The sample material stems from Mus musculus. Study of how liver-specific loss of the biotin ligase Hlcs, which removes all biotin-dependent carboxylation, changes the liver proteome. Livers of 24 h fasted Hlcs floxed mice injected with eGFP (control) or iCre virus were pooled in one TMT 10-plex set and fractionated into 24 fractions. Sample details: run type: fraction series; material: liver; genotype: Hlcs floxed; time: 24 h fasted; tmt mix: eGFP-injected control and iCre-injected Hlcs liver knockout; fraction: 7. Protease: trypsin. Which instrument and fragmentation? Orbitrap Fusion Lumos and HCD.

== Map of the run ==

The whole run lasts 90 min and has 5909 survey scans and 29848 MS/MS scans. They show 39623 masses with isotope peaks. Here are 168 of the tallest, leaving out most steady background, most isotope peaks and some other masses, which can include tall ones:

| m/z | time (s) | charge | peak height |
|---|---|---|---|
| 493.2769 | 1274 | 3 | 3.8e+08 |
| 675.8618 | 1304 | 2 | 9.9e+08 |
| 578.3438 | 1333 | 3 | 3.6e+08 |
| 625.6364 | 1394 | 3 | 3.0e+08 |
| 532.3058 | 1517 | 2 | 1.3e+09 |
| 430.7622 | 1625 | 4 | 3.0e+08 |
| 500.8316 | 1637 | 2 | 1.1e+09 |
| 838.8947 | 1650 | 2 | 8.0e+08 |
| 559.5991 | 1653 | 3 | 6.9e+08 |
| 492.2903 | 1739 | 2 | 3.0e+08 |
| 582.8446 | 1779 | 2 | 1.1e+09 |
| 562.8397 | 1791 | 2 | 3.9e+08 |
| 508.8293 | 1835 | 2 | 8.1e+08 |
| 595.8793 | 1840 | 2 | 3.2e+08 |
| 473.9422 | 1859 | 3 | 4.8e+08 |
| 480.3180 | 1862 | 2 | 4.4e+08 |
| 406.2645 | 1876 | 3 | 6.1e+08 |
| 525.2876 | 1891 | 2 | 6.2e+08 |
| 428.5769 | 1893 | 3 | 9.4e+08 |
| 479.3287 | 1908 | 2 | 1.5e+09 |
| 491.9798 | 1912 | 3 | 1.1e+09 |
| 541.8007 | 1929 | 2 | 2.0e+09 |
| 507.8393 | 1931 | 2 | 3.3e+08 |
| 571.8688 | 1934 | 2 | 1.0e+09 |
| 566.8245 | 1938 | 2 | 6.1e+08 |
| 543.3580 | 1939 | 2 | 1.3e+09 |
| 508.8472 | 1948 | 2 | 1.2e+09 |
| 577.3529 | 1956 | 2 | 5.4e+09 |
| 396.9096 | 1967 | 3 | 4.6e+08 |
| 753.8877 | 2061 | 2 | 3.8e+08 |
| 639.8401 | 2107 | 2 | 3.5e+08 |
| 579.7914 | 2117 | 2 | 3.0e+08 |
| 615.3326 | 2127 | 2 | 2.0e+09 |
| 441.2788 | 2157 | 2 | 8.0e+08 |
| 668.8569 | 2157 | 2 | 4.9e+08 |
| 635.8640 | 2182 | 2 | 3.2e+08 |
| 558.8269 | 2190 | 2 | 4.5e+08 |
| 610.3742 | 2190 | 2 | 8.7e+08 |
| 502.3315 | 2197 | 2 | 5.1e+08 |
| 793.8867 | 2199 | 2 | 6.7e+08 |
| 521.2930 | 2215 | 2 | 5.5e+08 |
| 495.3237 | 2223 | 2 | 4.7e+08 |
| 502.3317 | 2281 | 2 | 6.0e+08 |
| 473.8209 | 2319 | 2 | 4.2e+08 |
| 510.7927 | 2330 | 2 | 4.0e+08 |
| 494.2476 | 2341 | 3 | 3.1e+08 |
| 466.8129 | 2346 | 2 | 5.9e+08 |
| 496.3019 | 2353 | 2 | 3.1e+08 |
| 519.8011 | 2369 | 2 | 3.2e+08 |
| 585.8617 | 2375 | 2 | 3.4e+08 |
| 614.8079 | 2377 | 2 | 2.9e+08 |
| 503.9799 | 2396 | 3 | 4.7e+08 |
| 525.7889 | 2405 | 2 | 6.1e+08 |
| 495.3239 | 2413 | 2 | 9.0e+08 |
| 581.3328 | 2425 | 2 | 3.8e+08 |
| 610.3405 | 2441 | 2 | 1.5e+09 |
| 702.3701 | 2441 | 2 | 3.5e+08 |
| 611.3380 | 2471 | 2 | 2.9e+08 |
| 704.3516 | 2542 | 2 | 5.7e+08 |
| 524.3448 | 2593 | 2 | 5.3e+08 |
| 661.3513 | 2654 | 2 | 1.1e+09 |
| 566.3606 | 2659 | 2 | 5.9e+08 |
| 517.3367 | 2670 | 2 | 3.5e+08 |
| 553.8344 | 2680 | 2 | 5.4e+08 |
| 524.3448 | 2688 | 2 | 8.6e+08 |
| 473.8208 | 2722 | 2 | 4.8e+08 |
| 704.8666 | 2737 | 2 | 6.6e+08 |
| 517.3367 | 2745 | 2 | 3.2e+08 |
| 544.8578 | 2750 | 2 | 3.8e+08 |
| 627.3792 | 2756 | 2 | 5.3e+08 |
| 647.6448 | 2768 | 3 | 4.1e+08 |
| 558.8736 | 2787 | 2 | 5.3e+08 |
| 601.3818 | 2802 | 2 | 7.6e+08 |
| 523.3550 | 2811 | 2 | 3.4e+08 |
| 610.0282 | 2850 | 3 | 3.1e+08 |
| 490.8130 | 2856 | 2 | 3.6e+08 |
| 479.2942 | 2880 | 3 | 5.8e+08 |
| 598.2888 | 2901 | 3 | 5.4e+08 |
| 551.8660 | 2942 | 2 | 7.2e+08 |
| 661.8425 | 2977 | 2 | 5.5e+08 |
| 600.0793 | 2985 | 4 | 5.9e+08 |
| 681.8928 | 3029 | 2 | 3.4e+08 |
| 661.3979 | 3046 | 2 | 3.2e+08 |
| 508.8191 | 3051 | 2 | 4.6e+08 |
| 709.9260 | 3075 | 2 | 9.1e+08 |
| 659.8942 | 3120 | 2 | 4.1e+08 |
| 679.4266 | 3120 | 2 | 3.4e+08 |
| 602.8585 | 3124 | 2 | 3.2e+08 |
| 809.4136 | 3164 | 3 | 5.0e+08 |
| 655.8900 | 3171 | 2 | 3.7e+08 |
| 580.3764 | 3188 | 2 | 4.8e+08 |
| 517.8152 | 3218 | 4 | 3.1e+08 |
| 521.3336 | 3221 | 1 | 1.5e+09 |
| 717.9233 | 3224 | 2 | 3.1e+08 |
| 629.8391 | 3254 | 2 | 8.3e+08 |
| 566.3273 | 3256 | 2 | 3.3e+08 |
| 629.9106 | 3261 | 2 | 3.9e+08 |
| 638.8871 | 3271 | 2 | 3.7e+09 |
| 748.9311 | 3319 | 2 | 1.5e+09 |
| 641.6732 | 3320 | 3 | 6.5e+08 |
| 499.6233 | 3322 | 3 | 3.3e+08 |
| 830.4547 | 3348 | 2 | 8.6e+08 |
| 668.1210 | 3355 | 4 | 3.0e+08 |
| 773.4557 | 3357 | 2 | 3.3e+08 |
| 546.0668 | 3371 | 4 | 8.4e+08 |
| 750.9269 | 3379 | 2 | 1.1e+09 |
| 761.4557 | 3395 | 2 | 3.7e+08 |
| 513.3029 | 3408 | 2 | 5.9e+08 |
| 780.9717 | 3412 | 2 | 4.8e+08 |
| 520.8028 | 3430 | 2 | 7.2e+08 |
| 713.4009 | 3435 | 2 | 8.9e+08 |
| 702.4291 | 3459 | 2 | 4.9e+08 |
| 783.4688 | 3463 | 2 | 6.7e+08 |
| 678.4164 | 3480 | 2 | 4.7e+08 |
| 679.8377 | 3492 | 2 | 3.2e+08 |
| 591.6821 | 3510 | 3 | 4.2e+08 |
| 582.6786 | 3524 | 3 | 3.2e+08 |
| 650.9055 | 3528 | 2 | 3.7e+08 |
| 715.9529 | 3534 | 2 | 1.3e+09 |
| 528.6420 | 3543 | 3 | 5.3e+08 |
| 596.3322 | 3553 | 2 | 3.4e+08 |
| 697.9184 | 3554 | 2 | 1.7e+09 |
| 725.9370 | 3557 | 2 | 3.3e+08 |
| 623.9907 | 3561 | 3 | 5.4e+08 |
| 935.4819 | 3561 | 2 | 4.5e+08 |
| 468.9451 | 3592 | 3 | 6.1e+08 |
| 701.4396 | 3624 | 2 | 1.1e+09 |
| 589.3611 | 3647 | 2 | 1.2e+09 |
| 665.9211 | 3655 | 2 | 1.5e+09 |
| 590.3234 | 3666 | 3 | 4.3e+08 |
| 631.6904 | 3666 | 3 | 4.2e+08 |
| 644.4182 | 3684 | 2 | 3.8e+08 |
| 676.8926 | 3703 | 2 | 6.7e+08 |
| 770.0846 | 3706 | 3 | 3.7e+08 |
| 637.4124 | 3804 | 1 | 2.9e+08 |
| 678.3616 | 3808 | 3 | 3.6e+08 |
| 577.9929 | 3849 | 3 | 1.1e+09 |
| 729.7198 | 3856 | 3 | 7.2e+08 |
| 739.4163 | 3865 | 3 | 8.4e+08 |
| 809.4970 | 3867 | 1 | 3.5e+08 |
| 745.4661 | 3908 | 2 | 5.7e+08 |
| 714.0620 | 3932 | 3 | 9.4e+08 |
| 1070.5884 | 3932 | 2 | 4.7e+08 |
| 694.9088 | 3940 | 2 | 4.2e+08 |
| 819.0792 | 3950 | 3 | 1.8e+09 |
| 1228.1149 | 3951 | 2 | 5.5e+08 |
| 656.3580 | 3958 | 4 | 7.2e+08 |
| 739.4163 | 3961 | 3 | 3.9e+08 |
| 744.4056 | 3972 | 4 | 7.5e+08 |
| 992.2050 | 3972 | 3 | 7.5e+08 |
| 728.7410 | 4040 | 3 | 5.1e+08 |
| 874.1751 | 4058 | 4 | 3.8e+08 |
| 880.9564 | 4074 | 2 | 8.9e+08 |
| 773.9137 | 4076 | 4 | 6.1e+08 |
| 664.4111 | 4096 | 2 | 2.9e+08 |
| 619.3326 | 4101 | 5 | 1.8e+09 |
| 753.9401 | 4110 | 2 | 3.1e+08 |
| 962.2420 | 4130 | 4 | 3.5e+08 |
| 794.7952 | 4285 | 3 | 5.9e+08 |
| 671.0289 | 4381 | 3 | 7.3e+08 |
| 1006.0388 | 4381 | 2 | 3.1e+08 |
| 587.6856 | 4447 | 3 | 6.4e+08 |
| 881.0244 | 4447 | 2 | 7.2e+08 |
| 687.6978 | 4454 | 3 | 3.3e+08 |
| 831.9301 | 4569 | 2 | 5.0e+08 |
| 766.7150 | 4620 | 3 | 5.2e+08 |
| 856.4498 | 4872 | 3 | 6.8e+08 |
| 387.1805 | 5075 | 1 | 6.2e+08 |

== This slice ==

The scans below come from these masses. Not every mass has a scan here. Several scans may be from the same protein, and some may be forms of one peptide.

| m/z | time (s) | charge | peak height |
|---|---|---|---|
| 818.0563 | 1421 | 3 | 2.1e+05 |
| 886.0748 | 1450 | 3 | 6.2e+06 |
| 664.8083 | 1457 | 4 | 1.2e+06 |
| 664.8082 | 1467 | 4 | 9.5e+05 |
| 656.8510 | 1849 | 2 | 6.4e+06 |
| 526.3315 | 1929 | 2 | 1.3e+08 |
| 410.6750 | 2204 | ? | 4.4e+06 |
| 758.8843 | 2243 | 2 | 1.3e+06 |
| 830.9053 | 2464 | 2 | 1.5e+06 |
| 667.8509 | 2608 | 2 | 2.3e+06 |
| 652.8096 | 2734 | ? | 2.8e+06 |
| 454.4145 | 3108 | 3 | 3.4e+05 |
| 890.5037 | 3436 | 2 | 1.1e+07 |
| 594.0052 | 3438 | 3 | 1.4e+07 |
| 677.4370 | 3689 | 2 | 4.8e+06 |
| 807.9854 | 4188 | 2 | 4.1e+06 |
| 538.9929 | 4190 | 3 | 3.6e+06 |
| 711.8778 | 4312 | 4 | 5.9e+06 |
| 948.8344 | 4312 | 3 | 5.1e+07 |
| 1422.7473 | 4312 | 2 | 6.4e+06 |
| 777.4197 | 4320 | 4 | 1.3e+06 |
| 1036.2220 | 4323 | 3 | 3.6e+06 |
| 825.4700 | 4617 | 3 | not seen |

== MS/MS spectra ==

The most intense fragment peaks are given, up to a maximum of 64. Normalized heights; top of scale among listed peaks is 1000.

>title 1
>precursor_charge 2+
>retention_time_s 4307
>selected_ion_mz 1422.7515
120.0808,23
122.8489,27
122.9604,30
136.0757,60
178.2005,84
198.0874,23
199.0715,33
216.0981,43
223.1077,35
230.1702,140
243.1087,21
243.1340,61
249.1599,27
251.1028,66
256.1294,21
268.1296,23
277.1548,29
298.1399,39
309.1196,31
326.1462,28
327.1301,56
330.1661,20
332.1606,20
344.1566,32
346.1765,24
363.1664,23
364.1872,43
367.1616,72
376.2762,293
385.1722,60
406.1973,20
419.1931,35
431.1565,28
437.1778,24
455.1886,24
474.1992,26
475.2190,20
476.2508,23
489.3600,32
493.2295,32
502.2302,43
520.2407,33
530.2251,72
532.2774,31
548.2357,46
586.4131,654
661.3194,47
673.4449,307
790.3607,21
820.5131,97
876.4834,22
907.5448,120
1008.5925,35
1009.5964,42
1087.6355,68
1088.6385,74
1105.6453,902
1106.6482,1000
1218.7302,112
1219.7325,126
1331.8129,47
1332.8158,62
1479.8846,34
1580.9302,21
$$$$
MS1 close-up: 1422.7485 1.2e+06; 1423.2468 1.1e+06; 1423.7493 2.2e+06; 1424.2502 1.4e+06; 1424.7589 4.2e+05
Assigned peaks: {"376.2762": "y1 +K(tmt)", "489.3600": "y2 +L", "586.4131": "y3 +P", "673.4449": "y4 +S", "820.5131": "y5 +F", "907.5448": "y6 +S", "1008.5925": "y7 +T", "1105.6453": "y8 +P", "1218.7302": "y9 +I", "1331.8129": "y10 +L", "1087.6355": "y8-18", "199.0715": "b2-18", "298.1399": "b3-18", "385.1722": "b4-18", "548.2357": "b5-18", "661.3194": "b6-18", "790.3607": "b7-18", "198.0874": "internal SQ-18", "216.0981": "internal SQ", "223.1077": "internal SY-28", "243.1087": "internal QN", "243.1340": "internal LE", "249.1599": "internal YL-28", "251.1028": "internal SY", "277.1548": "internal YL", "326.1462": "internal SQQ-18", "330.1661": "internal LES", "332.1606": "internal FSP", "344.1566": "internal SQQ", "346.1765": "internal SYL-18", "363.1664": "internal NTF", "364.1872": "internal SYL", "406.1973": "internal YLE", "419.1931": "internal SFSP", "476.2508": "internal NTFL", "493.2295": "internal SYLE", "520.2407": "internal PTSFS", "120.0808": "immonium F", "136.0757": "immonium Y", "230.1702": "tag ion", "1009.5964": "y7 M+1", "1088.6385": "y8-18 M+1", "1106.6482": "y8 M+1", "1219.7325": "y9 M+1", "1332.8158": "y10 M+1"}
First choice: ESVSYLESQQNTFLIPTSFSPLK(tmt)
Match probability: 90%
Source protein: Protein NipSnap homolog 3B (Nipsnap3b, Q9CQE1)

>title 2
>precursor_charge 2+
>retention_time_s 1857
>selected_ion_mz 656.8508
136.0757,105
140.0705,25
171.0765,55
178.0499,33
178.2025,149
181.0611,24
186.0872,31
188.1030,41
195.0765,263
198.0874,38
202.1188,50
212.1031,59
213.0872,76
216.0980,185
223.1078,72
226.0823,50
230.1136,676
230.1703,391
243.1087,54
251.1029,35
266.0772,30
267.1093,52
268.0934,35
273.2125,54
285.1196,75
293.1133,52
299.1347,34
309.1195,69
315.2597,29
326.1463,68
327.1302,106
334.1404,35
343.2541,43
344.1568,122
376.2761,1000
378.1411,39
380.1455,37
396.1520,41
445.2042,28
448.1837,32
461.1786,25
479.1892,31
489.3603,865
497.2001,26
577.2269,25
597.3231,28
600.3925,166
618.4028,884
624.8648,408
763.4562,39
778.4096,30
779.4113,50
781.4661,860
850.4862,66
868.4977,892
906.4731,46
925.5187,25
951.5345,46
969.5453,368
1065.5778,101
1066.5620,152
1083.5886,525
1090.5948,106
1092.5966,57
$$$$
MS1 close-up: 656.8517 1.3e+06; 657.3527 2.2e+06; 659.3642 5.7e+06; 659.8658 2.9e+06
Assigned peaks: {"376.2761": "y1 +K(tmt)", "489.3603": "y2 +I", "618.4028": "y3 +E", "781.4661": "y4 +Y", "868.4977": "y5 +S", "969.5453": "y6 +T", "1083.5886": "y7 +N", "230.1136": "b2 +TQ", "344.1568": "b3 +N", "445.2042": "b4 +T", "600.3925": "y3-18", "763.4562": "y4-18", "850.4862": "y5-18", "951.5345": "y6-18", "1065.5778": "y7-18", "1066.5620": "y7-17", "597.3231": "y8-18^2", "212.1031": "b2-18", "213.0872": "b2-17", "326.1463": "b3-18", "327.1302": "b3-17", "202.1188": "a2", "188.1030": "internal NT-28", "198.0874": "internal NT-18", "216.0980": "internal NT", "223.1078": "internal SY-28", "243.1087": "internal QN", "251.1029": "internal SY", "293.1133": "internal YE", "380.1455": "internal SYE", "136.0757": "immonium Y", "230.1703": "tag ion"}
First choice: TQNTSYEIK(tmt)
Match probability: 99%
Source protein: Interferon-activable protein 211 (Ifi211, P0DOV1) (or a close relative)

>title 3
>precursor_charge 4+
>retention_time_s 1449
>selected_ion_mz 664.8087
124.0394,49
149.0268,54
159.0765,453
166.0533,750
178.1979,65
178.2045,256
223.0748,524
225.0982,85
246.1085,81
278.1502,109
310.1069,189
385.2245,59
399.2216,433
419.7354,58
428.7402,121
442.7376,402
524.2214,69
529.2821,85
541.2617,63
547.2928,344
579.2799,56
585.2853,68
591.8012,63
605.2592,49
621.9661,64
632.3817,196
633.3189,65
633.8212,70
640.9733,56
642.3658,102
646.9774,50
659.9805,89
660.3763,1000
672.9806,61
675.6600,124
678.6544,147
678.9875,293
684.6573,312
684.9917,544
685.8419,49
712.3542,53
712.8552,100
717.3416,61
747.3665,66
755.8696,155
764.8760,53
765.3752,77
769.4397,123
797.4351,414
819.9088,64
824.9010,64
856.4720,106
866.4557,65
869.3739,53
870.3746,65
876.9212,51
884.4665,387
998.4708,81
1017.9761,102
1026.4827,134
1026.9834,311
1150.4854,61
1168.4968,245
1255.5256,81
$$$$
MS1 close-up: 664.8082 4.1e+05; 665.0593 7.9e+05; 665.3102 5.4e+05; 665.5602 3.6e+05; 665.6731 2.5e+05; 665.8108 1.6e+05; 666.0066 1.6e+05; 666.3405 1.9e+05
Assigned peaks: {"166.0533": "y1 +M(ox)", "223.0748": "y2 +G", "310.1069": "y3 +S", "605.2592": "y6 +PPT", "547.2928": "b3 +(tmt)-ETS", "660.3763": "b4 +L", "797.4351": "b5 +H", "399.2216": "b5^2", "884.4665": "b6 +S", "442.7376": "b6^2", "591.8012": "b9^2 +PSN", "685.8419": "b11^2 +TS", "764.8760": "b13^2 +AS", "876.9212": "b15^2 +HS", "1026.4827": "b19^2", "684.6573": "b19^3", "159.0765": "y2-64", "246.1085": "y3-64", "541.2617": "y6-64", "529.2821": "b3-18", "642.3658": "b4-18", "866.4557": "b6-18", "633.3189": "b10-18^2", "712.3542": "b12-18^2", "755.8696": "b13-18^2", "1017.9761": "b19-17^2", "632.3817": "a4", "769.4397": "a5", "856.4720": "a6", "225.0982": "internal HS", "633.8212": "b10-18^2 M+1", "684.9917": "b19^3 M+1", "765.3752": "b13^2 M+1", "1026.9834": "b19^2 M+1"}
First choice: (tmt)-ETSLHSPSNTSASHSQGGGPPTSGM(ox)
Match probability: 99%
Source protein: Synaptophysin-like protein 1 (Sypl1, O09117)

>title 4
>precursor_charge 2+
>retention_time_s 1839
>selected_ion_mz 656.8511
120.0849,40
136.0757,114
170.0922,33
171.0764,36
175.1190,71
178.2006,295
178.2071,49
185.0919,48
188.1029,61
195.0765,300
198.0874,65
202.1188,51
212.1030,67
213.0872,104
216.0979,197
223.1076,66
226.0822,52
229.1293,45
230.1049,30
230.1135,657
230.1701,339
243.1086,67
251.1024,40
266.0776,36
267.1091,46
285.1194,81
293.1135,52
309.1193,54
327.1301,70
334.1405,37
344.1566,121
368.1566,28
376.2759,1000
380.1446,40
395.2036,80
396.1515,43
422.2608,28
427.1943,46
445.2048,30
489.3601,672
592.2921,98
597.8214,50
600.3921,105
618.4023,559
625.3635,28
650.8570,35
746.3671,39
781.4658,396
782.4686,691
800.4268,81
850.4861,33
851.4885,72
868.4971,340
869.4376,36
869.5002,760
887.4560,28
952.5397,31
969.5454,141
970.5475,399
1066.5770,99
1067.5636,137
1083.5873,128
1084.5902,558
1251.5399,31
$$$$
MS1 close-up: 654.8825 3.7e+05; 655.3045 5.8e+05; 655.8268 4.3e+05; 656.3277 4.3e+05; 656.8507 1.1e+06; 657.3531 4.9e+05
The same precursor as scan 2 and at about the same time. Shared peaks include scan 2's b4, y1, y2, y3, y4, y5, y6 and y7.
Assigned peaks: {"376.2759": "y1 +K(tmt)", "489.3601": "y2 +I", "618.4023": "y3 +E", "781.4658": "y4 +Y", "868.4971": "y5 +S", "969.5454": "y6 +T", "1083.5873": "y7 +N", "230.1135": "b2 +TQ", "344.1566": "b3 +N", "445.2048": "b4 +T", "600.3921": "y3-18", "850.4861": "y5-18", "212.1030": "b2-18", "213.0872": "b2-17", "327.1301": "b3-17", "427.1943": "b4-18", "202.1188": "a2", "188.1029": "internal NT-28", "198.0874": "internal NT-18", "216.0979": "internal NT", "223.1076": "internal SY-28", "243.1086": "internal QN", "251.1024": "internal SY", "293.1135": "internal YE", "380.1446": "internal SYE", "136.0757": "immonium Y", "230.1701": "tag ion"}
First choice: TQNTSYEIK(tmt)
Match probability: 99%
Source protein: Interferon-activable protein 211 (Ifi211, P0DOV1) (or a close relative)

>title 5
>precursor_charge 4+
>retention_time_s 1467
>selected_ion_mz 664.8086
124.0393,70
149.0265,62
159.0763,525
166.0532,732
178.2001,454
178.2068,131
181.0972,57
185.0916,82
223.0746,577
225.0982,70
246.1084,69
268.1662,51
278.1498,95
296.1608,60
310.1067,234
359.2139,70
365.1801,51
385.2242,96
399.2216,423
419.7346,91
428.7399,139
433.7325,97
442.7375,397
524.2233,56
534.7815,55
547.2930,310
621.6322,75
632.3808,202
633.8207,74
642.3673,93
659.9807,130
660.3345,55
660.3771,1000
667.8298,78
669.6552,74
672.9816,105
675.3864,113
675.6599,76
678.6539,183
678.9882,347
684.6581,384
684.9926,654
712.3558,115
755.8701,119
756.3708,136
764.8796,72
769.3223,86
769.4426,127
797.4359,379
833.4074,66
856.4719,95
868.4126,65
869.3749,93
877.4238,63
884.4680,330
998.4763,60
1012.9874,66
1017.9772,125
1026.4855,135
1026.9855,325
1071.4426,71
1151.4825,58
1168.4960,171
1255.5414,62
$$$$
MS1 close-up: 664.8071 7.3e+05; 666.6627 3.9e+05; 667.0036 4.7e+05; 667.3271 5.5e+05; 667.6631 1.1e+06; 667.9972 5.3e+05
The same precursor as scan 3 and at about the same time. Recurring here: scan 3's b6, b6^2, b13^2, b19^2, b19^3, y1, y2 and y3.
Assigned peaks: {"166.0532": "y1 +M(ox)", "223.0746": "y2 +G", "310.1067": "y3 +S", "359.2139": "b1 +(tmt)-E", "547.2930": "b3 +TS", "660.3771": "b4 +L", "797.4359": "b5 +H", "399.2216": "b5^2", "884.4680": "b6 +S", "442.7375": "b6^2", "534.7815": "b8^2 +PS", "764.8796": "b13^2", "833.4074": "b14^2 +H", "1026.4855": "b19^2", "684.6581": "b19^3", "159.0763": "y2-64", "246.1084": "y3-64", "642.3673": "b4-18", "433.7325": "b6-18^2", "712.3558": "b12-18^2", "755.8701": "b13-18^2", "868.4126": "b15-17^2", "1017.9772": "b19-17^2", "632.3808": "a4", "769.4426": "a5", "856.4719": "a6", "185.0916": "internal SP", "225.0982": "internal HS", "278.1498": "internal PPT-18", "296.1608": "internal PPT", "684.9926": "b19^3 M+1", "756.3708": "b13-18^2 M+1", "1026.9855": "b19^2 M+1"}
First choice: (tmt)-ETSLHSPSNTSASHSQGGGPPTSGM(ox)
Match probability: 99%
Source protein: Synaptophysin-like protein 1 (Sypl1, O09117)

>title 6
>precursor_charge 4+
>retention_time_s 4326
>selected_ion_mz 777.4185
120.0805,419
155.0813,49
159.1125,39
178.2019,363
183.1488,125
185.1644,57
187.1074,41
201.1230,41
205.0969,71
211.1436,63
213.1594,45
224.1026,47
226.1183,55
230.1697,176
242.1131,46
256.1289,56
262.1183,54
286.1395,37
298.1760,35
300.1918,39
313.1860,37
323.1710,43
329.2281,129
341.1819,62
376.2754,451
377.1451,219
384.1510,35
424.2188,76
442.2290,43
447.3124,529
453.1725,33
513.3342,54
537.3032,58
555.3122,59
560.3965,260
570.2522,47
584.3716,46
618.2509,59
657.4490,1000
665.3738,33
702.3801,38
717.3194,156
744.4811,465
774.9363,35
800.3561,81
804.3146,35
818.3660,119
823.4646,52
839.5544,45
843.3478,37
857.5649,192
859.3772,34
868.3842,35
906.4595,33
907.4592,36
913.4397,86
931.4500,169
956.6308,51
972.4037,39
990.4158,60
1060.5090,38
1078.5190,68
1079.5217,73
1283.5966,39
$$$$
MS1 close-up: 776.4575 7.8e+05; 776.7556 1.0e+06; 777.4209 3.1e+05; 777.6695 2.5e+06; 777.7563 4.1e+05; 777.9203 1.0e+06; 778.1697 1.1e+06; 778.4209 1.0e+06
Assigned peaks: {"376.2754": "y1 +K(tmt)", "447.3124": "y2 +A", "560.3965": "y3 +L", "657.4490": "y4 +P", "329.2281": "y4^2", "744.4811": "y5 +S", "857.5649": "y6 +L", "956.6308": "y7 +V", "205.0969": "b2 +FG", "262.1183": "b3 +G", "377.1451": "b4 +D", "618.2509": "b7 +PGS", "717.3194": "b8 +V", "818.3660": "b9 +T", "931.4500": "b10 +I", "1078.5190": "b11 +F", "839.5544": "y6-18", "800.3561": "b9-18", "913.4397": "b10-18", "1060.5090": "b11-18", "155.0813": "internal PG", "159.1125": "internal SV-28", "183.1488": "internal PL-28", "185.1644": "internal VL-28", "187.1074": "internal SV", "201.1230": "internal VT", "211.1436": "internal PL", "213.1594": "internal VL", "224.1026": "internal PGS-18", "242.1131": "internal PGS", "298.1760": "internal LSP", "300.1918": "internal SVL", "341.1819": "internal PGSV", "442.2290": "internal PGSVT", "555.3122": "internal PGSVTI", "120.0805": "immonium F", "230.1697": "tag ion", "1079.5217": "b11 M+1"}
First choice: FGGDPGSVTIFGESAGGESVSVLVLSPLAK(tmt)
Match probability: 99%
Source protein: Carboxylesterase 1E (Ces1e, Q64176)

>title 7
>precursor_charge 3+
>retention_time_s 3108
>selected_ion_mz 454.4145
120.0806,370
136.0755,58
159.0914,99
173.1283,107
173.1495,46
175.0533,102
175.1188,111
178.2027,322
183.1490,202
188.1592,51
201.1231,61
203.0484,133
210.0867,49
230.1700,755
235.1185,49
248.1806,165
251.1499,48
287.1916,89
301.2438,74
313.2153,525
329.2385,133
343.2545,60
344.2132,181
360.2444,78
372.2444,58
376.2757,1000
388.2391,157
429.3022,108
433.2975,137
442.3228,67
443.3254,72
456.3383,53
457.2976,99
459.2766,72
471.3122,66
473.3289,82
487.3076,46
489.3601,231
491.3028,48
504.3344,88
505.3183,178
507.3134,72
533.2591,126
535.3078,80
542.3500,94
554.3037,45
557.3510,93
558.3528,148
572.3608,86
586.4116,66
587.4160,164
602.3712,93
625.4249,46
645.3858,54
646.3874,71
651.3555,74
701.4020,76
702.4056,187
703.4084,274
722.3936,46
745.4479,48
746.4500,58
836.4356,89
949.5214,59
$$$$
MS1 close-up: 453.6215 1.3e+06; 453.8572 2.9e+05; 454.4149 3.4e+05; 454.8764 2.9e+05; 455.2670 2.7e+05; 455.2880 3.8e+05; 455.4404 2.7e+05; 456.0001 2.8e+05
Assigned peaks: nothing assigned
First choice: none found

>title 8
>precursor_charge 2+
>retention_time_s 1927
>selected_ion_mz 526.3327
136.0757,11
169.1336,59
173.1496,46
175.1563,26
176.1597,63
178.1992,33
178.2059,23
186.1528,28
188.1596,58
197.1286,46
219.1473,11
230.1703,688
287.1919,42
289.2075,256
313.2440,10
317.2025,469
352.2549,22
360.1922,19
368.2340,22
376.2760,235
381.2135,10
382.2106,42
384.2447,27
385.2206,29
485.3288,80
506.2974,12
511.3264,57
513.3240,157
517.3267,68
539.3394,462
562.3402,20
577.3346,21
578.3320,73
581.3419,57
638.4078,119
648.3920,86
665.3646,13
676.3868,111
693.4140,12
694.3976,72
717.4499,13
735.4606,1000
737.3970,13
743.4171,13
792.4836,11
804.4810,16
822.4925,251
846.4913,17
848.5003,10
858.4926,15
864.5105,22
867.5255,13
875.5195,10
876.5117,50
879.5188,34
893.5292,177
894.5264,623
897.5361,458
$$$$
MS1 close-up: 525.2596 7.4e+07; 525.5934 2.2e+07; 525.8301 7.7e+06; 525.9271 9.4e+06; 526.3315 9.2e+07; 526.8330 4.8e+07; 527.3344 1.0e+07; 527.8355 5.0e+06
Assigned peaks: nothing assigned
First choice: unassigned

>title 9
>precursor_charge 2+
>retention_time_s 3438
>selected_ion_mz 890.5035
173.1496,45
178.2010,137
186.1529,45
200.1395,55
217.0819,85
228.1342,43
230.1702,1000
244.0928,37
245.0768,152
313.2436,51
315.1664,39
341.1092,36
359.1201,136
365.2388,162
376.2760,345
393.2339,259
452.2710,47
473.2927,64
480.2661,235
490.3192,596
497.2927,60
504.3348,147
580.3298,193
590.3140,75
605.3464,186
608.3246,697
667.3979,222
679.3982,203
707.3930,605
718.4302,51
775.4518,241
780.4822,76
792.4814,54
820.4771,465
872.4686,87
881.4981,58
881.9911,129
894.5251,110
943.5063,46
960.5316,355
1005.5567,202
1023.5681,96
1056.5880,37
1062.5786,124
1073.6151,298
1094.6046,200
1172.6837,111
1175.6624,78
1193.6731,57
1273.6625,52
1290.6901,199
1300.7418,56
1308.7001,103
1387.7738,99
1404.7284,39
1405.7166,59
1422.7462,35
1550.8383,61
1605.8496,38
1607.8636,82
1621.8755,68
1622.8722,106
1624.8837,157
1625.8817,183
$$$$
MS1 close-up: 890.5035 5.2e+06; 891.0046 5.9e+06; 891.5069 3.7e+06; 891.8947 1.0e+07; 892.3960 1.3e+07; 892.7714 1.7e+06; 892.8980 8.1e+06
Assigned peaks: {"376.2760": "y1 +K(tmt)", "490.3192": "y2 +N", "605.3464": "y3 +D", "718.4302": "y4 +L", "775.4518": "y5 +G", "960.5316": "y7 +AN", "1073.6151": "y8 +L", "1172.6837": "y9 +V", "1300.7418": "y10 +Q", "1387.7738": "y11 +S", "393.2339": "b1 +(tmt)-Y", "480.2661": "b2 +S", "608.3246": "b3 +Q", "707.3930": "b4 +V", "820.4771": "b5 +L", "1005.5567": "b7 +AN", "1062.5786": "b8 +G", "1175.6624": "b9 +L", "1290.6901": "b10 +D", "1404.7284": "b11 +N", "473.2927": "y2-17", "872.4686": "y6-17", "943.5063": "y7-17", "1056.5880": "y8-17", "590.3140": "b3-18", "1273.6625": "b10-17", "365.2388": "a1", "452.2710": "a2", "580.3298": "a3", "679.3982": "a4", "792.4814": "a5", "881.4981": "precursor-18^2", "881.9911": "precursor-17^2", "200.1395": "internal QV-28", "228.1342": "internal QV", "315.1664": "internal SQV", "230.1702": "tag ion"}
First choice: (tmt)-YSQVLANGLDNK(tmt)
Match probability: 99%
Source protein: Small ribosomal subunit protein uS13 (Rps18, P62270)

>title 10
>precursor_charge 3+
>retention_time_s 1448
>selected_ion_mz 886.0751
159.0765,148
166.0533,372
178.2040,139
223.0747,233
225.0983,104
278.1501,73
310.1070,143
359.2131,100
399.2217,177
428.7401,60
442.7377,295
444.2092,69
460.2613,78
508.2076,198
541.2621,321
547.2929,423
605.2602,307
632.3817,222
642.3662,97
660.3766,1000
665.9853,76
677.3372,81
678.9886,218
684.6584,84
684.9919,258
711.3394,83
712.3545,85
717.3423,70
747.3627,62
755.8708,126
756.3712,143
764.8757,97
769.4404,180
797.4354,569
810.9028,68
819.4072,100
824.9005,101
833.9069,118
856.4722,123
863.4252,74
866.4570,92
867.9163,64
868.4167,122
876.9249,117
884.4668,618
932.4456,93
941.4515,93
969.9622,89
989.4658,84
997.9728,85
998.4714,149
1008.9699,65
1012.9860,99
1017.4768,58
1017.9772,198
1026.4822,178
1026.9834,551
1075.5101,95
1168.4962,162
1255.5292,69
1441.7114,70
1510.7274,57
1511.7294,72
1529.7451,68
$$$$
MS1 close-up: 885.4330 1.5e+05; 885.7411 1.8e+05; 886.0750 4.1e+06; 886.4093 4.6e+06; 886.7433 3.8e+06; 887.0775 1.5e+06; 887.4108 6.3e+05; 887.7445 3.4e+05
Same neutral mass as scan 5, in a different charge state and at about the same time. Shared peaks include scan 5's b5^2, b6, b6^2, b13^2, b19^2, y1, y2 and y3.
Assigned peaks: {"166.0533": "y1 +M(ox)", "223.0747": "y2 +G", "310.1070": "y3 +S", "508.2076": "y5 +PT", "605.2602": "y6 +P", "359.2131": "b1 +(tmt)-E", "460.2613": "b2 +T", "547.2929": "b3 +S", "660.3766": "b4 +L", "797.4354": "b5 +H", "399.2217": "b5^2", "884.4668": "b6 +S", "442.7377": "b6^2", "1441.7114": "b12", "764.8757": "b13^2 +S", "876.9249": "b15^2 +HS", "997.9728": "b18^2 +QGG", "1026.4822": "b19^2 +G", "159.0765": "y2-64", "444.2092": "y5-64", "541.2621": "y6-64", "642.3662": "b4-18", "866.4570": "b6-18", "712.3545": "b12-18^2", "1510.7274": "b13-18", "1511.7294": "b13-17", "755.8708": "b13-18^2", "867.9163": "b15-18^2", "868.4167": "b15-17^2", "932.4456": "b16-17^2", "989.4658": "b18-17^2", "1017.4768": "b19-18^2", "1017.9772": "b19-17^2", "632.3817": "a4", "769.4404": "a5", "856.4722": "a6", "225.0983": "internal HS", "756.3712": "b13-18^2 M+1", "998.4714": "b18^2 M+1"}
First choice: (tmt)-ETSLHSPSNTSASHSQGGGPPTSGM(ox)
Match probability: 99%
Source protein: Synaptophysin-like protein 1 (Sypl1, O09117)

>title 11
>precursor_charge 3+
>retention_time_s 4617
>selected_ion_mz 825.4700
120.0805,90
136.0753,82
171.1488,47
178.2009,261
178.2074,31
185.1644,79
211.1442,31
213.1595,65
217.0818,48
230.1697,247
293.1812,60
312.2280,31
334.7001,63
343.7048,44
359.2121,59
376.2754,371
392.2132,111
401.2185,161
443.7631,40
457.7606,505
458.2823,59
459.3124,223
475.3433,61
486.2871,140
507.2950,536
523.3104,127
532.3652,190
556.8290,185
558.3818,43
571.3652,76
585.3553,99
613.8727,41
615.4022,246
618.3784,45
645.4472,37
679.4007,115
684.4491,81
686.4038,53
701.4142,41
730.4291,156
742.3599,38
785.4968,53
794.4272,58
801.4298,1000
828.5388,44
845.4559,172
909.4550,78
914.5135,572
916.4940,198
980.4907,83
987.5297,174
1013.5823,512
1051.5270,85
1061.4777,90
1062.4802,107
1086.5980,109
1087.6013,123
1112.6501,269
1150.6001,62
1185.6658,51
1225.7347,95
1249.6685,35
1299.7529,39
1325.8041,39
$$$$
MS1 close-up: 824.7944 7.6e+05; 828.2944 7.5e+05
Assigned peaks: {"376.2754": "y1 +K(tmt)", "523.3104": "y2 +M(ox)", "679.4007": "y4 +GV", "794.4272": "y5 +D", "909.4550": "y6 +D", "980.4907": "y7 +A", "1051.5270": "y8 +A", "1150.6001": "y9 +V", "1249.6685": "y10 +V", "486.2871": "b3 +(tmt)-GAQ", "585.3553": "b4 +V", "686.4038": "b5 +T", "801.4298": "b6 +D", "914.5135": "b7 +I", "1013.5823": "b8 +V", "1112.6501": "b9 +V", "1225.7347": "b10 +L", "459.3124": "y2-64", "558.3818": "y3-64", "615.4022": "y4-64", "730.4291": "y5-64", "845.4559": "y6-64", "916.4940": "y7-64", "987.5297": "y8-64", "1086.5980": "y9-64", "1185.6658": "y10-64", "185.1644": "internal IV-28", "213.1595": "internal IV", "217.0818": "internal TD", "312.2280": "internal IVV", "230.1697": "tag ion", "1087.6013": "y9-64 M+1"}
First choice: (tmt)-GAQVTDIVVLVVAADDGVM(ox)K(tmt)
Match probability: 99%
Source protein: Translation initiation factor IF-2, mitochondrial (Mtif2, Q91YJ5)

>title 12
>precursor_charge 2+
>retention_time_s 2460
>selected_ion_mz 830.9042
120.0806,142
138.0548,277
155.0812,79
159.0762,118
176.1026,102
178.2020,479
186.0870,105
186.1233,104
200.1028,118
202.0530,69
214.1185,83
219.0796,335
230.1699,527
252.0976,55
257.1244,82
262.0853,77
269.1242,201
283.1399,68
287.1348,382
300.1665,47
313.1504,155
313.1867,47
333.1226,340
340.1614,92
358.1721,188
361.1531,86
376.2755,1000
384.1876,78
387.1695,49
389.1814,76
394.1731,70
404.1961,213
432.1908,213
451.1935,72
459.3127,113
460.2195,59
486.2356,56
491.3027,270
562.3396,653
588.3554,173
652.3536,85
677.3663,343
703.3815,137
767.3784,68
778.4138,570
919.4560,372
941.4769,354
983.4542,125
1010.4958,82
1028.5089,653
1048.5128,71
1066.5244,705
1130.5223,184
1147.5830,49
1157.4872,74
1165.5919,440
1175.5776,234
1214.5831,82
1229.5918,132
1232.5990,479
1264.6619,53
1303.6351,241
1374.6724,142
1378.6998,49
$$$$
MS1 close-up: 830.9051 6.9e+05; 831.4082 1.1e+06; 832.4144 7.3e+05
Assigned peaks: nothing assigned
First choice: no peptide assigned

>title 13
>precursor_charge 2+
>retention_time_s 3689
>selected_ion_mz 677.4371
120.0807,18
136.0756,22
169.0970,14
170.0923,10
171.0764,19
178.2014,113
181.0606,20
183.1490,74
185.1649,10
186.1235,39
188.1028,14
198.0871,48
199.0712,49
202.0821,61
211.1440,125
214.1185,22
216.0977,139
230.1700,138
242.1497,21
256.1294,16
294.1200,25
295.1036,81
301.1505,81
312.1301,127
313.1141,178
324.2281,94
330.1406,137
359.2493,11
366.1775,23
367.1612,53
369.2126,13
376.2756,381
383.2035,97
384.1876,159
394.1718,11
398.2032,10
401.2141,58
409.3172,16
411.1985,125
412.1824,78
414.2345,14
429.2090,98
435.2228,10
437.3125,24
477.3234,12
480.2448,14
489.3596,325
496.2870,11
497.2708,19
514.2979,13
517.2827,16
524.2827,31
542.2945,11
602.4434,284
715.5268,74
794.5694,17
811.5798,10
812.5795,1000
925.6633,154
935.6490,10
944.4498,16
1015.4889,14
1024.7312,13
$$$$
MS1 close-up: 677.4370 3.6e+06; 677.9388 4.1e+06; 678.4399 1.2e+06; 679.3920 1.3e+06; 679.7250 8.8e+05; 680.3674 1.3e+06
Assigned peaks: {"376.2756": "y1 +K(tmt)", "489.3596": "y2 +I", "602.4434": "y3 +I", "715.5268": "y4 +I", "812.5795": "y5 +P", "925.6633": "y6 +L", "1024.7312": "y7 +V", "216.0977": "b2 +QS", "330.1406": "b3 +N", "429.2090": "b4 +V", "542.2945": "b5 +L", "359.2493": "y1-17", "198.0871": "b2-18", "199.0712": "b2-17", "312.1301": "b3-18", "313.1141": "b3-17", "411.1985": "b4-18", "412.1824": "b4-17", "524.2827": "b5-18", "188.1028": "a2", "401.2141": "a4", "514.2979": "a5", "183.1490": "internal LP-28", "186.1235": "internal NV-28", "202.0821": "internal SN", "211.1440": "internal LP", "214.1185": "internal NV", "301.1505": "internal SNV", "324.2281": "internal LPI", "414.2345": "internal SNVL", "437.3125": "internal LPII", "230.1700": "tag ion"}
First choice: QSNVLPIIIK(tmt)
Match probability: 99%
Source protein: Translation initiation factor IF-2, mitochondrial (Mtif2, Q91YJ5)

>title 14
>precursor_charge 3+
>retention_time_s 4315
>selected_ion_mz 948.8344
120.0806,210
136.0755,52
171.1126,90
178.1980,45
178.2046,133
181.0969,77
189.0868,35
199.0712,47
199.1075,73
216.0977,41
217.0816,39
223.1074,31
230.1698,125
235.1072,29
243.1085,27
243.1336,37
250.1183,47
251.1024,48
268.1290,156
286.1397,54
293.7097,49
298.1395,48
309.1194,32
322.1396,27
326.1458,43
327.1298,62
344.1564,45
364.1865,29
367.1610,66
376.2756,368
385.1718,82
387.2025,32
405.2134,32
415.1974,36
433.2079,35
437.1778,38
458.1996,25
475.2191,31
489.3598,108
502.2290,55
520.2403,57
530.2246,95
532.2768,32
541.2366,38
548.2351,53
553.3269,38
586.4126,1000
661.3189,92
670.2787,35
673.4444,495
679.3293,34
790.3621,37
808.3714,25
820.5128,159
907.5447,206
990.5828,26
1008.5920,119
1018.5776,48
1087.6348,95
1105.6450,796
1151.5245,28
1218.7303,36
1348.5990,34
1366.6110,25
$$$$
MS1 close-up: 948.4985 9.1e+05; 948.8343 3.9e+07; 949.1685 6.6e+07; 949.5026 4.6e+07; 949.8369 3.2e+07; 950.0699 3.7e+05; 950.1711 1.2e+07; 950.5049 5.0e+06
Same neutral mass as scan 1, at another charge and at about the same time. The peaks in common include scan 1's y2, y3, y4, y5, y6, y7, y8 and y9.
Assigned peaks: {"376.2756": "y1 +K(tmt)", "489.3598": "y2 +L", "586.4126": "y3 +P", "293.7097": "y3^2", "673.4444": "y4 +S", "820.5128": "y5 +F", "907.5447": "y6 +S", "1008.5920": "y7 +T", "1105.6450": "y8 +P", "553.3269": "y8^2", "1218.7303": "y9 +I", "217.0816": "b2 +ES", "679.3293": "b6", "808.3714": "b7 +E", "1151.5245": "b10 +SQQ", "1366.6110": "b12 +NT", "990.5828": "y7-18", "1087.6348": "y8-18", "199.0712": "b2-18", "298.1395": "b3-18", "385.1718": "b4-18", "548.2351": "b5-18", "661.3189": "b6-18", "790.3621": "b7-18", "1348.5990": "b12-18", "189.0868": "a2", "171.1126": "internal PT-28", "181.0969": "internal PT-18", "199.1075": "internal PT", "216.0977": "internal SQ", "223.1074": "internal SY-28", "235.1072": "internal SF", "243.1085": "internal QN", "243.1336": "internal LE", "251.1024": "internal SY", "268.1290": "internal PTS-18", "286.1397": "internal PTS", "322.1396": "internal SFS", "326.1458": "internal SQQ-18", "344.1564": "internal SQQ", "364.1865": "internal SYL", "433.2079": "internal PTSF", "458.1996": "internal SQQN", "520.2403": "internal PTSFS", "120.0806": "immonium F", "136.0755": "immonium Y", "230.1698": "tag ion"}
First choice: ESVSYLESQQNTFLIPTSFSPLK(tmt)
Match probability: 99%
Source protein: Protein NipSnap homolog 3B (Nipsnap3b, Q9CQE1)

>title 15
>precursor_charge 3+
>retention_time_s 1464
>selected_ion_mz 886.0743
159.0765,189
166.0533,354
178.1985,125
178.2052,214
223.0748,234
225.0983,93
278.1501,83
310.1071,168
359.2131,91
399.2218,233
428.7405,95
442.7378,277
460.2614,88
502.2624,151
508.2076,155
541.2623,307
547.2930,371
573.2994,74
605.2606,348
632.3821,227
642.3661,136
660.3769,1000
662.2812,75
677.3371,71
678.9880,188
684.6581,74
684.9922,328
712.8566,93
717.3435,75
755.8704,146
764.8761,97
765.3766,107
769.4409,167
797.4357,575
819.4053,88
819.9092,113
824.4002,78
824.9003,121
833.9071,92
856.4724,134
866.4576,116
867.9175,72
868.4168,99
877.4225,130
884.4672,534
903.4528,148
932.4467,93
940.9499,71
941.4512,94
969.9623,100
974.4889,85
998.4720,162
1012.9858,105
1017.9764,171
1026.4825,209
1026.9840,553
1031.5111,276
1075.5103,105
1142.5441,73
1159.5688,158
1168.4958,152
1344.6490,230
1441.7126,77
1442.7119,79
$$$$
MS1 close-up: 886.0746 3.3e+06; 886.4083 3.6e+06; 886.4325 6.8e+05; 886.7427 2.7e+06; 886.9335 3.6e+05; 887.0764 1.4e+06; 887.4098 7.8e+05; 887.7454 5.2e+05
The same precursor as scan 10 and at about the same time. The peaks in common include that scan's b12, b13^2, b19^2, y1, y2, y3, y5 and y6.
Assigned peaks: {"166.0533": "y1 +M(ox)", "223.0748": "y2 +G", "310.1071": "y3 +S", "508.2076": "y5 +PT", "605.2606": "y6 +P", "662.2812": "y7 +G", "359.2131": "b1 +(tmt)-E", "460.2614": "b2 +T", "547.2930": "b3 +S", "660.3769": "b4 +L", "797.4357": "b5 +H", "399.2218": "b5^2", "884.4672": "b6 +S", "442.7378": "b6^2", "1441.7126": "b12", "764.8761": "b13^2 +S", "940.9499": "b16^2 +HSQ", "1026.4825": "b19^2 +GGG", "159.0765": "y2-64", "541.2623": "y6-64", "642.3661": "b4-18", "866.4576": "b6-18", "755.8704": "b13-18^2", "824.4002": "b14-18^2", "824.9003": "b14-17^2", "867.9175": "b15-18^2", "868.4168": "b15-17^2", "932.4467": "b16-17^2", "1017.9764": "b19-17^2", "632.3821": "a4", "769.4409": "a5", "856.4724": "a6", "225.0983": "internal HS", "765.3766": "b13^2 M+1", "941.4512": "b16^2 M+1", "1442.7119": "b12 M+1"}
First choice: (tmt)-ETSLHSPSNTSASHSQGGGPPTSGM(ox)
Match probability: 99%
Source protein: Synaptophysin-like protein 1 (Sypl1, O09117)

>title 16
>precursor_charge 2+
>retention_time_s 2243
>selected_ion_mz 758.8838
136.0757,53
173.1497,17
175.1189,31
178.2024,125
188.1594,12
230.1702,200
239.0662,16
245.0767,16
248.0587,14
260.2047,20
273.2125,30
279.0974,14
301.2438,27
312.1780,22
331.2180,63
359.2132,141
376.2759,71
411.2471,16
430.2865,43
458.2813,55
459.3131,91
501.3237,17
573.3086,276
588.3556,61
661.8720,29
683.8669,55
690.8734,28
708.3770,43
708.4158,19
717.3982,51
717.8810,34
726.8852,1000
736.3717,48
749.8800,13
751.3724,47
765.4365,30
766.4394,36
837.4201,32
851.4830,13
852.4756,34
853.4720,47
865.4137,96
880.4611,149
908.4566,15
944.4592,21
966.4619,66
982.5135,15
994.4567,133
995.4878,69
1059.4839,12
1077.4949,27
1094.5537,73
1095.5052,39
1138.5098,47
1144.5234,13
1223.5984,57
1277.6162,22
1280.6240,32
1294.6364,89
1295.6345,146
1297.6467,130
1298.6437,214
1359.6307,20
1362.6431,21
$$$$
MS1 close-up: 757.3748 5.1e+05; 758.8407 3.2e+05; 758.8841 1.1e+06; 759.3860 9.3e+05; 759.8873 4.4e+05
Assigned peaks: {"376.2759": "y1 +K(tmt)", "944.4592": "y5", "1059.4839": "y6 +D", "359.2132": "b1 +(tmt)-E", "458.2813": "b2 +V", "573.3086": "b3 +D", "736.3717": "b4 +Y", "865.4137": "b5 +E", "994.4567": "b6 +E", "459.3131": "y2-64", "588.3556": "y3-64", "717.3982": "y4-64", "880.4611": "y5-64", "995.4878": "y6-64", "1094.5537": "y7-64", "1077.4949": "b7-64", "331.2180": "a1", "430.2865": "a2", "708.3770": "a4", "837.4201": "a5", "966.4619": "a6", "726.8852": "precursor-64^2", "749.8800": "precursor-18^2", "136.0757": "immonium Y", "230.1702": "tag ion"}
First choice: (tmt)-EVDYEEM(ox)K(tmt)
Match probability: 99%
Source protein: Desmoglein-2 (Dsg2, O55111)

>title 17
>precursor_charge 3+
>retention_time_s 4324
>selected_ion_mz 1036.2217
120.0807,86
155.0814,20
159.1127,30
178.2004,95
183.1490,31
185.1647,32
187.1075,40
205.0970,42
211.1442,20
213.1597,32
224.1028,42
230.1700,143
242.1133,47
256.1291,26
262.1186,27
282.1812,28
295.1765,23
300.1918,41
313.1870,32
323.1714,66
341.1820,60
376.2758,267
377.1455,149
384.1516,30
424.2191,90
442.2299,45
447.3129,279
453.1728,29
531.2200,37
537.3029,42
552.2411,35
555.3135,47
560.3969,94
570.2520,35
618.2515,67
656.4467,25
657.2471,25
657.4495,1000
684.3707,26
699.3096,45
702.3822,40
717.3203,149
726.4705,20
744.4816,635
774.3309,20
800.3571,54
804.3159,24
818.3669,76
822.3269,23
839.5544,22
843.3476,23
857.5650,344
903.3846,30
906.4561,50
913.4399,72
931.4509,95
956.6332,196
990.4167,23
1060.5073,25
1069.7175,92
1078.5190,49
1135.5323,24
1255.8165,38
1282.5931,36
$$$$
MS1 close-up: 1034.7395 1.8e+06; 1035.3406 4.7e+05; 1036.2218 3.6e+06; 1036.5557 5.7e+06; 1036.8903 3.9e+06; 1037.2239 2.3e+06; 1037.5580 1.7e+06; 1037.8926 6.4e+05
The same neutral mass as scan 6, in a different charge state and at about the same time. The peaks in common include that scan's b11, y1, y2, y3, y4, y5, y6 and y7.
Assigned peaks: {"376.2758": "y1 +K(tmt)", "447.3129": "y2 +A", "560.3969": "y3 +L", "657.4495": "y4 +P", "744.4816": "y5 +S", "857.5650": "y6 +L", "956.6332": "y7 +V", "1069.7175": "y8 +L", "1255.8165": "y10 +SV", "205.0970": "b2 +FG", "262.1186": "b3 +G", "377.1455": "b4 +D", "531.2200": "b6 +PG", "618.2515": "b7 +S", "717.3203": "b8 +V", "818.3669": "b9 +T", "931.4509": "b10 +I", "1078.5190": "b11 +F", "1135.5323": "b12 +G", "726.4705": "y5-18", "839.5544": "y6-18", "699.3096": "b8-18", "800.3571": "b9-18", "913.4399": "b10-18", "1060.5073": "b11-18", "155.0814": "internal PG", "159.1127": "internal SV-28", "183.1490": "internal PL-28", "185.1647": "internal VL-28", "187.1075": "internal SV", "211.1442": "internal PL", "213.1597": "internal VL", "224.1028": "internal PGS-18", "242.1133": "internal PGS", "282.1812": "internal PLA", "300.1918": "internal SVL", "341.1820": "internal PGSV", "442.2299": "internal PGSVT", "555.3135": "internal PGSVTI", "120.0807": "immonium F", "230.1700": "tag ion"}
First choice: FGGDPGSVTIFGESAGGESVSVLVLSPLAK(tmt)
Match probability: 99%
Source protein: Carboxylesterase 1E (Ces1e, Q64176)

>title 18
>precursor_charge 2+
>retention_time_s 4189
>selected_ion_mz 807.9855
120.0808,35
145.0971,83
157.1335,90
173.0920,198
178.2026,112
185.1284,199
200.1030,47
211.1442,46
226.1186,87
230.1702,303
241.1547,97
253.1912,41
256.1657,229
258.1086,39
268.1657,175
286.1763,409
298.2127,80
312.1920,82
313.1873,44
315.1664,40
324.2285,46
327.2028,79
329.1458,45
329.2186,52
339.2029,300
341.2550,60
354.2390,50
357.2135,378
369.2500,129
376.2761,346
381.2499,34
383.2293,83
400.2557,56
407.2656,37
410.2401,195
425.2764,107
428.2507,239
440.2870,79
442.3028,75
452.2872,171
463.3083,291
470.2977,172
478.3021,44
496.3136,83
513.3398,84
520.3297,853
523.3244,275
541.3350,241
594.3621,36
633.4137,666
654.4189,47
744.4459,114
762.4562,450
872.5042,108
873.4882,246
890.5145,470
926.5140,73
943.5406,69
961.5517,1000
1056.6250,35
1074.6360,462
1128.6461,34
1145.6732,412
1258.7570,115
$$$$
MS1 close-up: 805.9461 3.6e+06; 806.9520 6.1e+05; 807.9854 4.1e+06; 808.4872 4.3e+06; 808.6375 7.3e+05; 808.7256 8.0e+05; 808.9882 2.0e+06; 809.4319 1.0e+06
Assigned peaks: {"376.2761": "y1 +K(tmt)", "463.3083": "y2 +S", "520.3297": "y3 +G", "633.4137": "y4 +L", "762.4562": "y5 +E", "890.5145": "y6 +Q", "961.5517": "y7 +A", "1074.6360": "y8 +I", "1145.6732": "y9 +A", "1258.7570": "y10 +L", "173.0920": "b2 +TA", "286.1763": "b3 +L", "357.2135": "b4 +A", "470.2977": "b5 +L", "541.3350": "b6 +A", "654.4189": "b7 +I", "744.4459": "y5-18", "872.5042": "y6-18", "873.4882": "y6-17", "943.5406": "y7-18", "1056.6250": "y8-18", "1128.6461": "y9-17", "268.1657": "b3-18", "339.2029": "b4-18", "452.2872": "b5-18", "523.3244": "b6-18", "145.0971": "a2", "329.2186": "a4", "442.3028": "a5", "513.3398": "a6", "157.1335": "internal AL-28", "185.1284": "internal AL", "200.1030": "internal AQ", "256.1657": "internal ALA", "258.1086": "internal QE", "298.2127": "internal LAL", "313.1873": "internal IAQ", "329.1458": "internal AQE", "369.2500": "internal ALAL", "230.1702": "tag ion"}
First choice: TALALAIAQELGSK(tmt)
Match probability: 99%
Source protein: RuvB-like 1 (Ruvbl1, P60122)

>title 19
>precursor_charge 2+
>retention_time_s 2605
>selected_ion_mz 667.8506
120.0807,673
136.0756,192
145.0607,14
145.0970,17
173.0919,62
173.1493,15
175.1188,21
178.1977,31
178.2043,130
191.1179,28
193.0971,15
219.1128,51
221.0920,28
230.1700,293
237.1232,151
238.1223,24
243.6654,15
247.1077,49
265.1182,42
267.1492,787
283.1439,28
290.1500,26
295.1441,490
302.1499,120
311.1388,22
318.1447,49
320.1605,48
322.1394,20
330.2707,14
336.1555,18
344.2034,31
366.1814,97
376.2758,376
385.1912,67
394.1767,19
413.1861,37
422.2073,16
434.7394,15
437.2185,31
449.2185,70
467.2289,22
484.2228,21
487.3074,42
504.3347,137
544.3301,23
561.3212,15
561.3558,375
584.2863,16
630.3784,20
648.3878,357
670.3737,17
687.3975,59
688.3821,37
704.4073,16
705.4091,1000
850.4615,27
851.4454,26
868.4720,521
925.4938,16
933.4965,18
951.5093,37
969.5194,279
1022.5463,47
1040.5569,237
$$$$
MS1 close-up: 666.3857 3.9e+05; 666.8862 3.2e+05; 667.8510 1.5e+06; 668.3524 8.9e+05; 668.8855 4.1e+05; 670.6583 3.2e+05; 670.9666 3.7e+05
Assigned peaks: {"376.2758": "y1 +K(tmt)", "504.3347": "y2 +Q", "561.3558": "y3 +G", "648.3878": "y4 +S", "705.4091": "y5 +G", "868.4720": "y6 +Y", "434.7394": "y6^2", "969.5194": "y7 +T", "1040.5569": "y8 +A", "295.1441": "b2 +FF", "366.1814": "b3 +A", "467.2289": "b4 +T", "487.3074": "y2-17", "544.3301": "y3-17", "630.3784": "y4-18", "687.3975": "y5-18", "688.3821": "y5-17", "344.2034": "y5-18^2", "850.4615": "y6-18", "851.4454": "y6-17", "951.5093": "y7-18", "1022.5463": "y8-18", "449.2185": "b4-18", "267.1492": "a2", "145.0607": "internal GS", "145.0970": "internal AT-28", "173.0919": "internal AT", "191.1179": "internal FA-28", "193.0971": "internal YG-28", "219.1128": "internal FA", "221.0920": "internal YG", "237.1232": "internal TY-28", "247.1077": "internal TY-18", "265.1182": "internal TY", "302.1499": "internal FAT-18", "318.1447": "internal ATY-18", "320.1605": "internal FAT", "322.1394": "internal TYG", "336.1555": "internal ATY", "120.0807": "immonium F", "136.0756": "immonium Y", "230.1700": "tag ion"}
First choice: FFATYGSGQK(tmt)
Match probability: 99%
Source protein: Small ribosomal subunit protein mS23 (Mrps23, Q8VE22)

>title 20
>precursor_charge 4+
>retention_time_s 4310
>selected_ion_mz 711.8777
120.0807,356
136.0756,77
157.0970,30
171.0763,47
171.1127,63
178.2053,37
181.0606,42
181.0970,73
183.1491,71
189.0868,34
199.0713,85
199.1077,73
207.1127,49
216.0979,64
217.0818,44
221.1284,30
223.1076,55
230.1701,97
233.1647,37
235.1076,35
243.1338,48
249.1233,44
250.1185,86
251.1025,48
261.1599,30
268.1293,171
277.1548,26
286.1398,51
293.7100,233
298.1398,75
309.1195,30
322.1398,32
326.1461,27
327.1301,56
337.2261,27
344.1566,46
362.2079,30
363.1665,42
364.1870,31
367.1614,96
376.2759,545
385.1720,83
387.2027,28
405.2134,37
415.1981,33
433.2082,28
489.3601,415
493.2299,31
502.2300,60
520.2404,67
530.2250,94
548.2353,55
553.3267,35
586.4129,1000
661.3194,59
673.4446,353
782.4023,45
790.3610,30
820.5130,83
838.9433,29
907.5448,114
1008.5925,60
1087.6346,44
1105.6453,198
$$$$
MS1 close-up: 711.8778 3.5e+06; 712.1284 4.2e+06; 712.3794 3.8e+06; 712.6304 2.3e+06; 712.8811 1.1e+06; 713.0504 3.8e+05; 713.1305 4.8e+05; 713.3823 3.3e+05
Same neutral mass as scan 14, in a different charge state and at about the same time. Recurring here: that scan's y3, y3^2, y4, y5, y6, y7, y8 and y8^2.
Assigned peaks: {"376.2759": "y1 +K(tmt)", "489.3601": "y2 +L", "586.4129": "y3 +P", "293.7100": "y3^2", "673.4446": "y4 +S", "337.2261": "y4^2", "820.5130": "y5 +F", "907.5448": "y6 +S", "1008.5925": "y7 +T", "1105.6453": "y8 +P", "553.3267": "y8^2", "217.0818": "b2 +ES", "1087.6346": "y8-18", "199.0713": "b2-18", "298.1398": "b3-18", "385.1720": "b4-18", "548.2353": "b5-18", "661.3194": "b6-18", "790.3610": "b7-18", "189.0868": "a2", "171.1127": "internal PT-28", "181.0970": "internal PT-18", "199.1077": "internal PT", "207.1127": "internal SF-28", "216.0979": "internal SQ", "221.1284": "internal TF-28", "223.1076": "internal SY-28", "233.1647": "internal FL-28", "235.1076": "internal SF", "243.1338": "internal LE", "249.1233": "internal TF", "251.1025": "internal SY", "261.1599": "internal FL", "268.1293": "internal PTS-18", "277.1548": "internal YL", "286.1398": "internal PTS", "322.1398": "internal SFS", "326.1461": "internal SQQ-18", "344.1566": "internal SQQ", "362.2079": "internal TFL", "363.1665": "internal NTF", "364.1870": "internal SYL", "433.2082": "internal PTSF", "493.2299": "internal SYLE", "520.2404": "internal PTSFS", "120.0807": "immonium F", "136.0756": "immonium Y", "230.1701": "tag ion"}
First choice: ESVSYLESQQNTFLIPTSFSPLK(tmt)
Match probability: 90%
Source protein: Protein NipSnap homolog 3B (Nipsnap3b, Q9CQE1)

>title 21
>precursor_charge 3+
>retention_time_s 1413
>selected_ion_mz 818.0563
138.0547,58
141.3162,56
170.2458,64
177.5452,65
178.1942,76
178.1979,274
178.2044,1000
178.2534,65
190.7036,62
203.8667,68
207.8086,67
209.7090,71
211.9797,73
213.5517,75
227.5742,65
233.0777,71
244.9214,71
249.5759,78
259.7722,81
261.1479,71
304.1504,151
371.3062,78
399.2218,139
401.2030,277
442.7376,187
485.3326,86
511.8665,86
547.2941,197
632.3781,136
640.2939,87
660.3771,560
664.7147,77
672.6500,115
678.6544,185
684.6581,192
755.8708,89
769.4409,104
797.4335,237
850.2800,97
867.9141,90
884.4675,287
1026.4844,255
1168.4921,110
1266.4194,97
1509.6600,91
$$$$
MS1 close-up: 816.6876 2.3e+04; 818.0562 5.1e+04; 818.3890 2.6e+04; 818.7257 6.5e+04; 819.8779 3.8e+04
Compared with scan 15, the neutral mass is about 204.05 Da lighter. The peaks in common include scan 15's b3, b4, b5, b5^2, b6, b6^2 and b19^2. Shifted by that mass: scan 15's y5 to 304.1504 (y3 here), y6 to 401.2030 (y4 here).
Assigned peaks: {"304.1504": "y3 +PTS", "401.2030": "y4 +P", "547.2941": "b3 +(tmt)-ETS", "660.3771": "b4 +L", "797.4335": "b5 +H", "399.2218": "b5^2", "884.4675": "b6 +S", "442.7376": "b6^2", "1026.4844": "b19^2", "755.8708": "b13-18^2", "867.9141": "b15-18^2", "632.3781": "a4", "769.4409": "a5"}
First choice: (tmt)-ETSLHSPSNTSASHSQGGGPPTS
Match probability: 90%
Source protein: Synaptophysin-like protein 1 (Sypl1, O09117)

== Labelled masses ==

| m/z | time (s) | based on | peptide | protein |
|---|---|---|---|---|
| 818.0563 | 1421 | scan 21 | (tmt)-ETSLHSPSNTSASHSQGGGPPTS | Sypl1 |
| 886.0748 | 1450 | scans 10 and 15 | (tmt)-ETSLHSPSNTSASHSQGGGPPTSGM(ox) | Sypl1 |
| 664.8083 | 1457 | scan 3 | (tmt)-ETSLHSPSNTSASHSQGGGPPTSGM(ox) | Sypl1 |
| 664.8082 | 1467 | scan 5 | (tmt)-ETSLHSPSNTSASHSQGGGPPTSGM(ox) | Sypl1 |
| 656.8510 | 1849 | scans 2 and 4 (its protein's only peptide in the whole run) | TQNTSYEIK(tmt) | Ifi211 (or a close relative) (rests on one peptide) |
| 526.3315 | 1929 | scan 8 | not assigned | - |
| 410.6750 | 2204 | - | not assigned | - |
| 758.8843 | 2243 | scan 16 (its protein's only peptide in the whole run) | (tmt)-EVDYEEM(ox)K(tmt) | Dsg2 (rests on one peptide) |
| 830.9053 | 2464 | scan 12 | not assigned | - |
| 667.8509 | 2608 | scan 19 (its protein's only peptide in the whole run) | FFATYGSGQK(tmt) | Mrps23 (rests on one peptide) |
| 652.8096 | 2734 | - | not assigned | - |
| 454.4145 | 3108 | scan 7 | not assigned | - |
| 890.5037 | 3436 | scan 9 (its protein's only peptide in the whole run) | (tmt)-YSQVLANGLDNK(tmt) | Rps18 (rests on one peptide) |
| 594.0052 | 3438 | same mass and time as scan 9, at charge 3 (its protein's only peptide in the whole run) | (tmt)-YSQVLANGLDNK(tmt) | Rps18 (rests on one peptide) |
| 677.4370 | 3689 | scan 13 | QSNVLPIIIK(tmt) | Mtif2 |
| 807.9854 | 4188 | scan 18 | TALALAIAQELGSK(tmt) | Ruvbl1 |
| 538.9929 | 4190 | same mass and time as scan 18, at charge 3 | TALALAIAQELGSK(tmt) | Ruvbl1 |
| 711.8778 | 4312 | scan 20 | ESVSYLESQQNTFLIPTSFSPLK(tmt) | Nipsnap3b |
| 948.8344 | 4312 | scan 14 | ESVSYLESQQNTFLIPTSFSPLK(tmt) | Nipsnap3b |
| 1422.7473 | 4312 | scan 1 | ESVSYLESQQNTFLIPTSFSPLK(tmt) | Nipsnap3b |
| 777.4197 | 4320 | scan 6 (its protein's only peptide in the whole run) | FGGDPGSVTIFGESAGGESVSVLVLSPLAK(tmt) | Ces1e (rests on one peptide) |
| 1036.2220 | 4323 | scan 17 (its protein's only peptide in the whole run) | FGGDPGSVTIFGESAGGESVSVLVLSPLAK(tmt) | Ces1e (rests on one peptide) |
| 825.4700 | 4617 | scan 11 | (tmt)-GAQVTDIVVLVVAADDGVM(ox)K(tmt) | Mtif2 |

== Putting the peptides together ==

- Scans 3, 5, 10, 15 and 21: 2 peptides of Synaptophysin-like protein 1 (Sypl1, O09117). These scans cover residues 237-261 of its 261 residues.
- Scans 11 and 13: 2 peptides of Translation initiation factor IF-2, mitochondrial (Mtif2, Q91YJ5). These scans cover residues 248-267 and 512-521 of its 727 residues.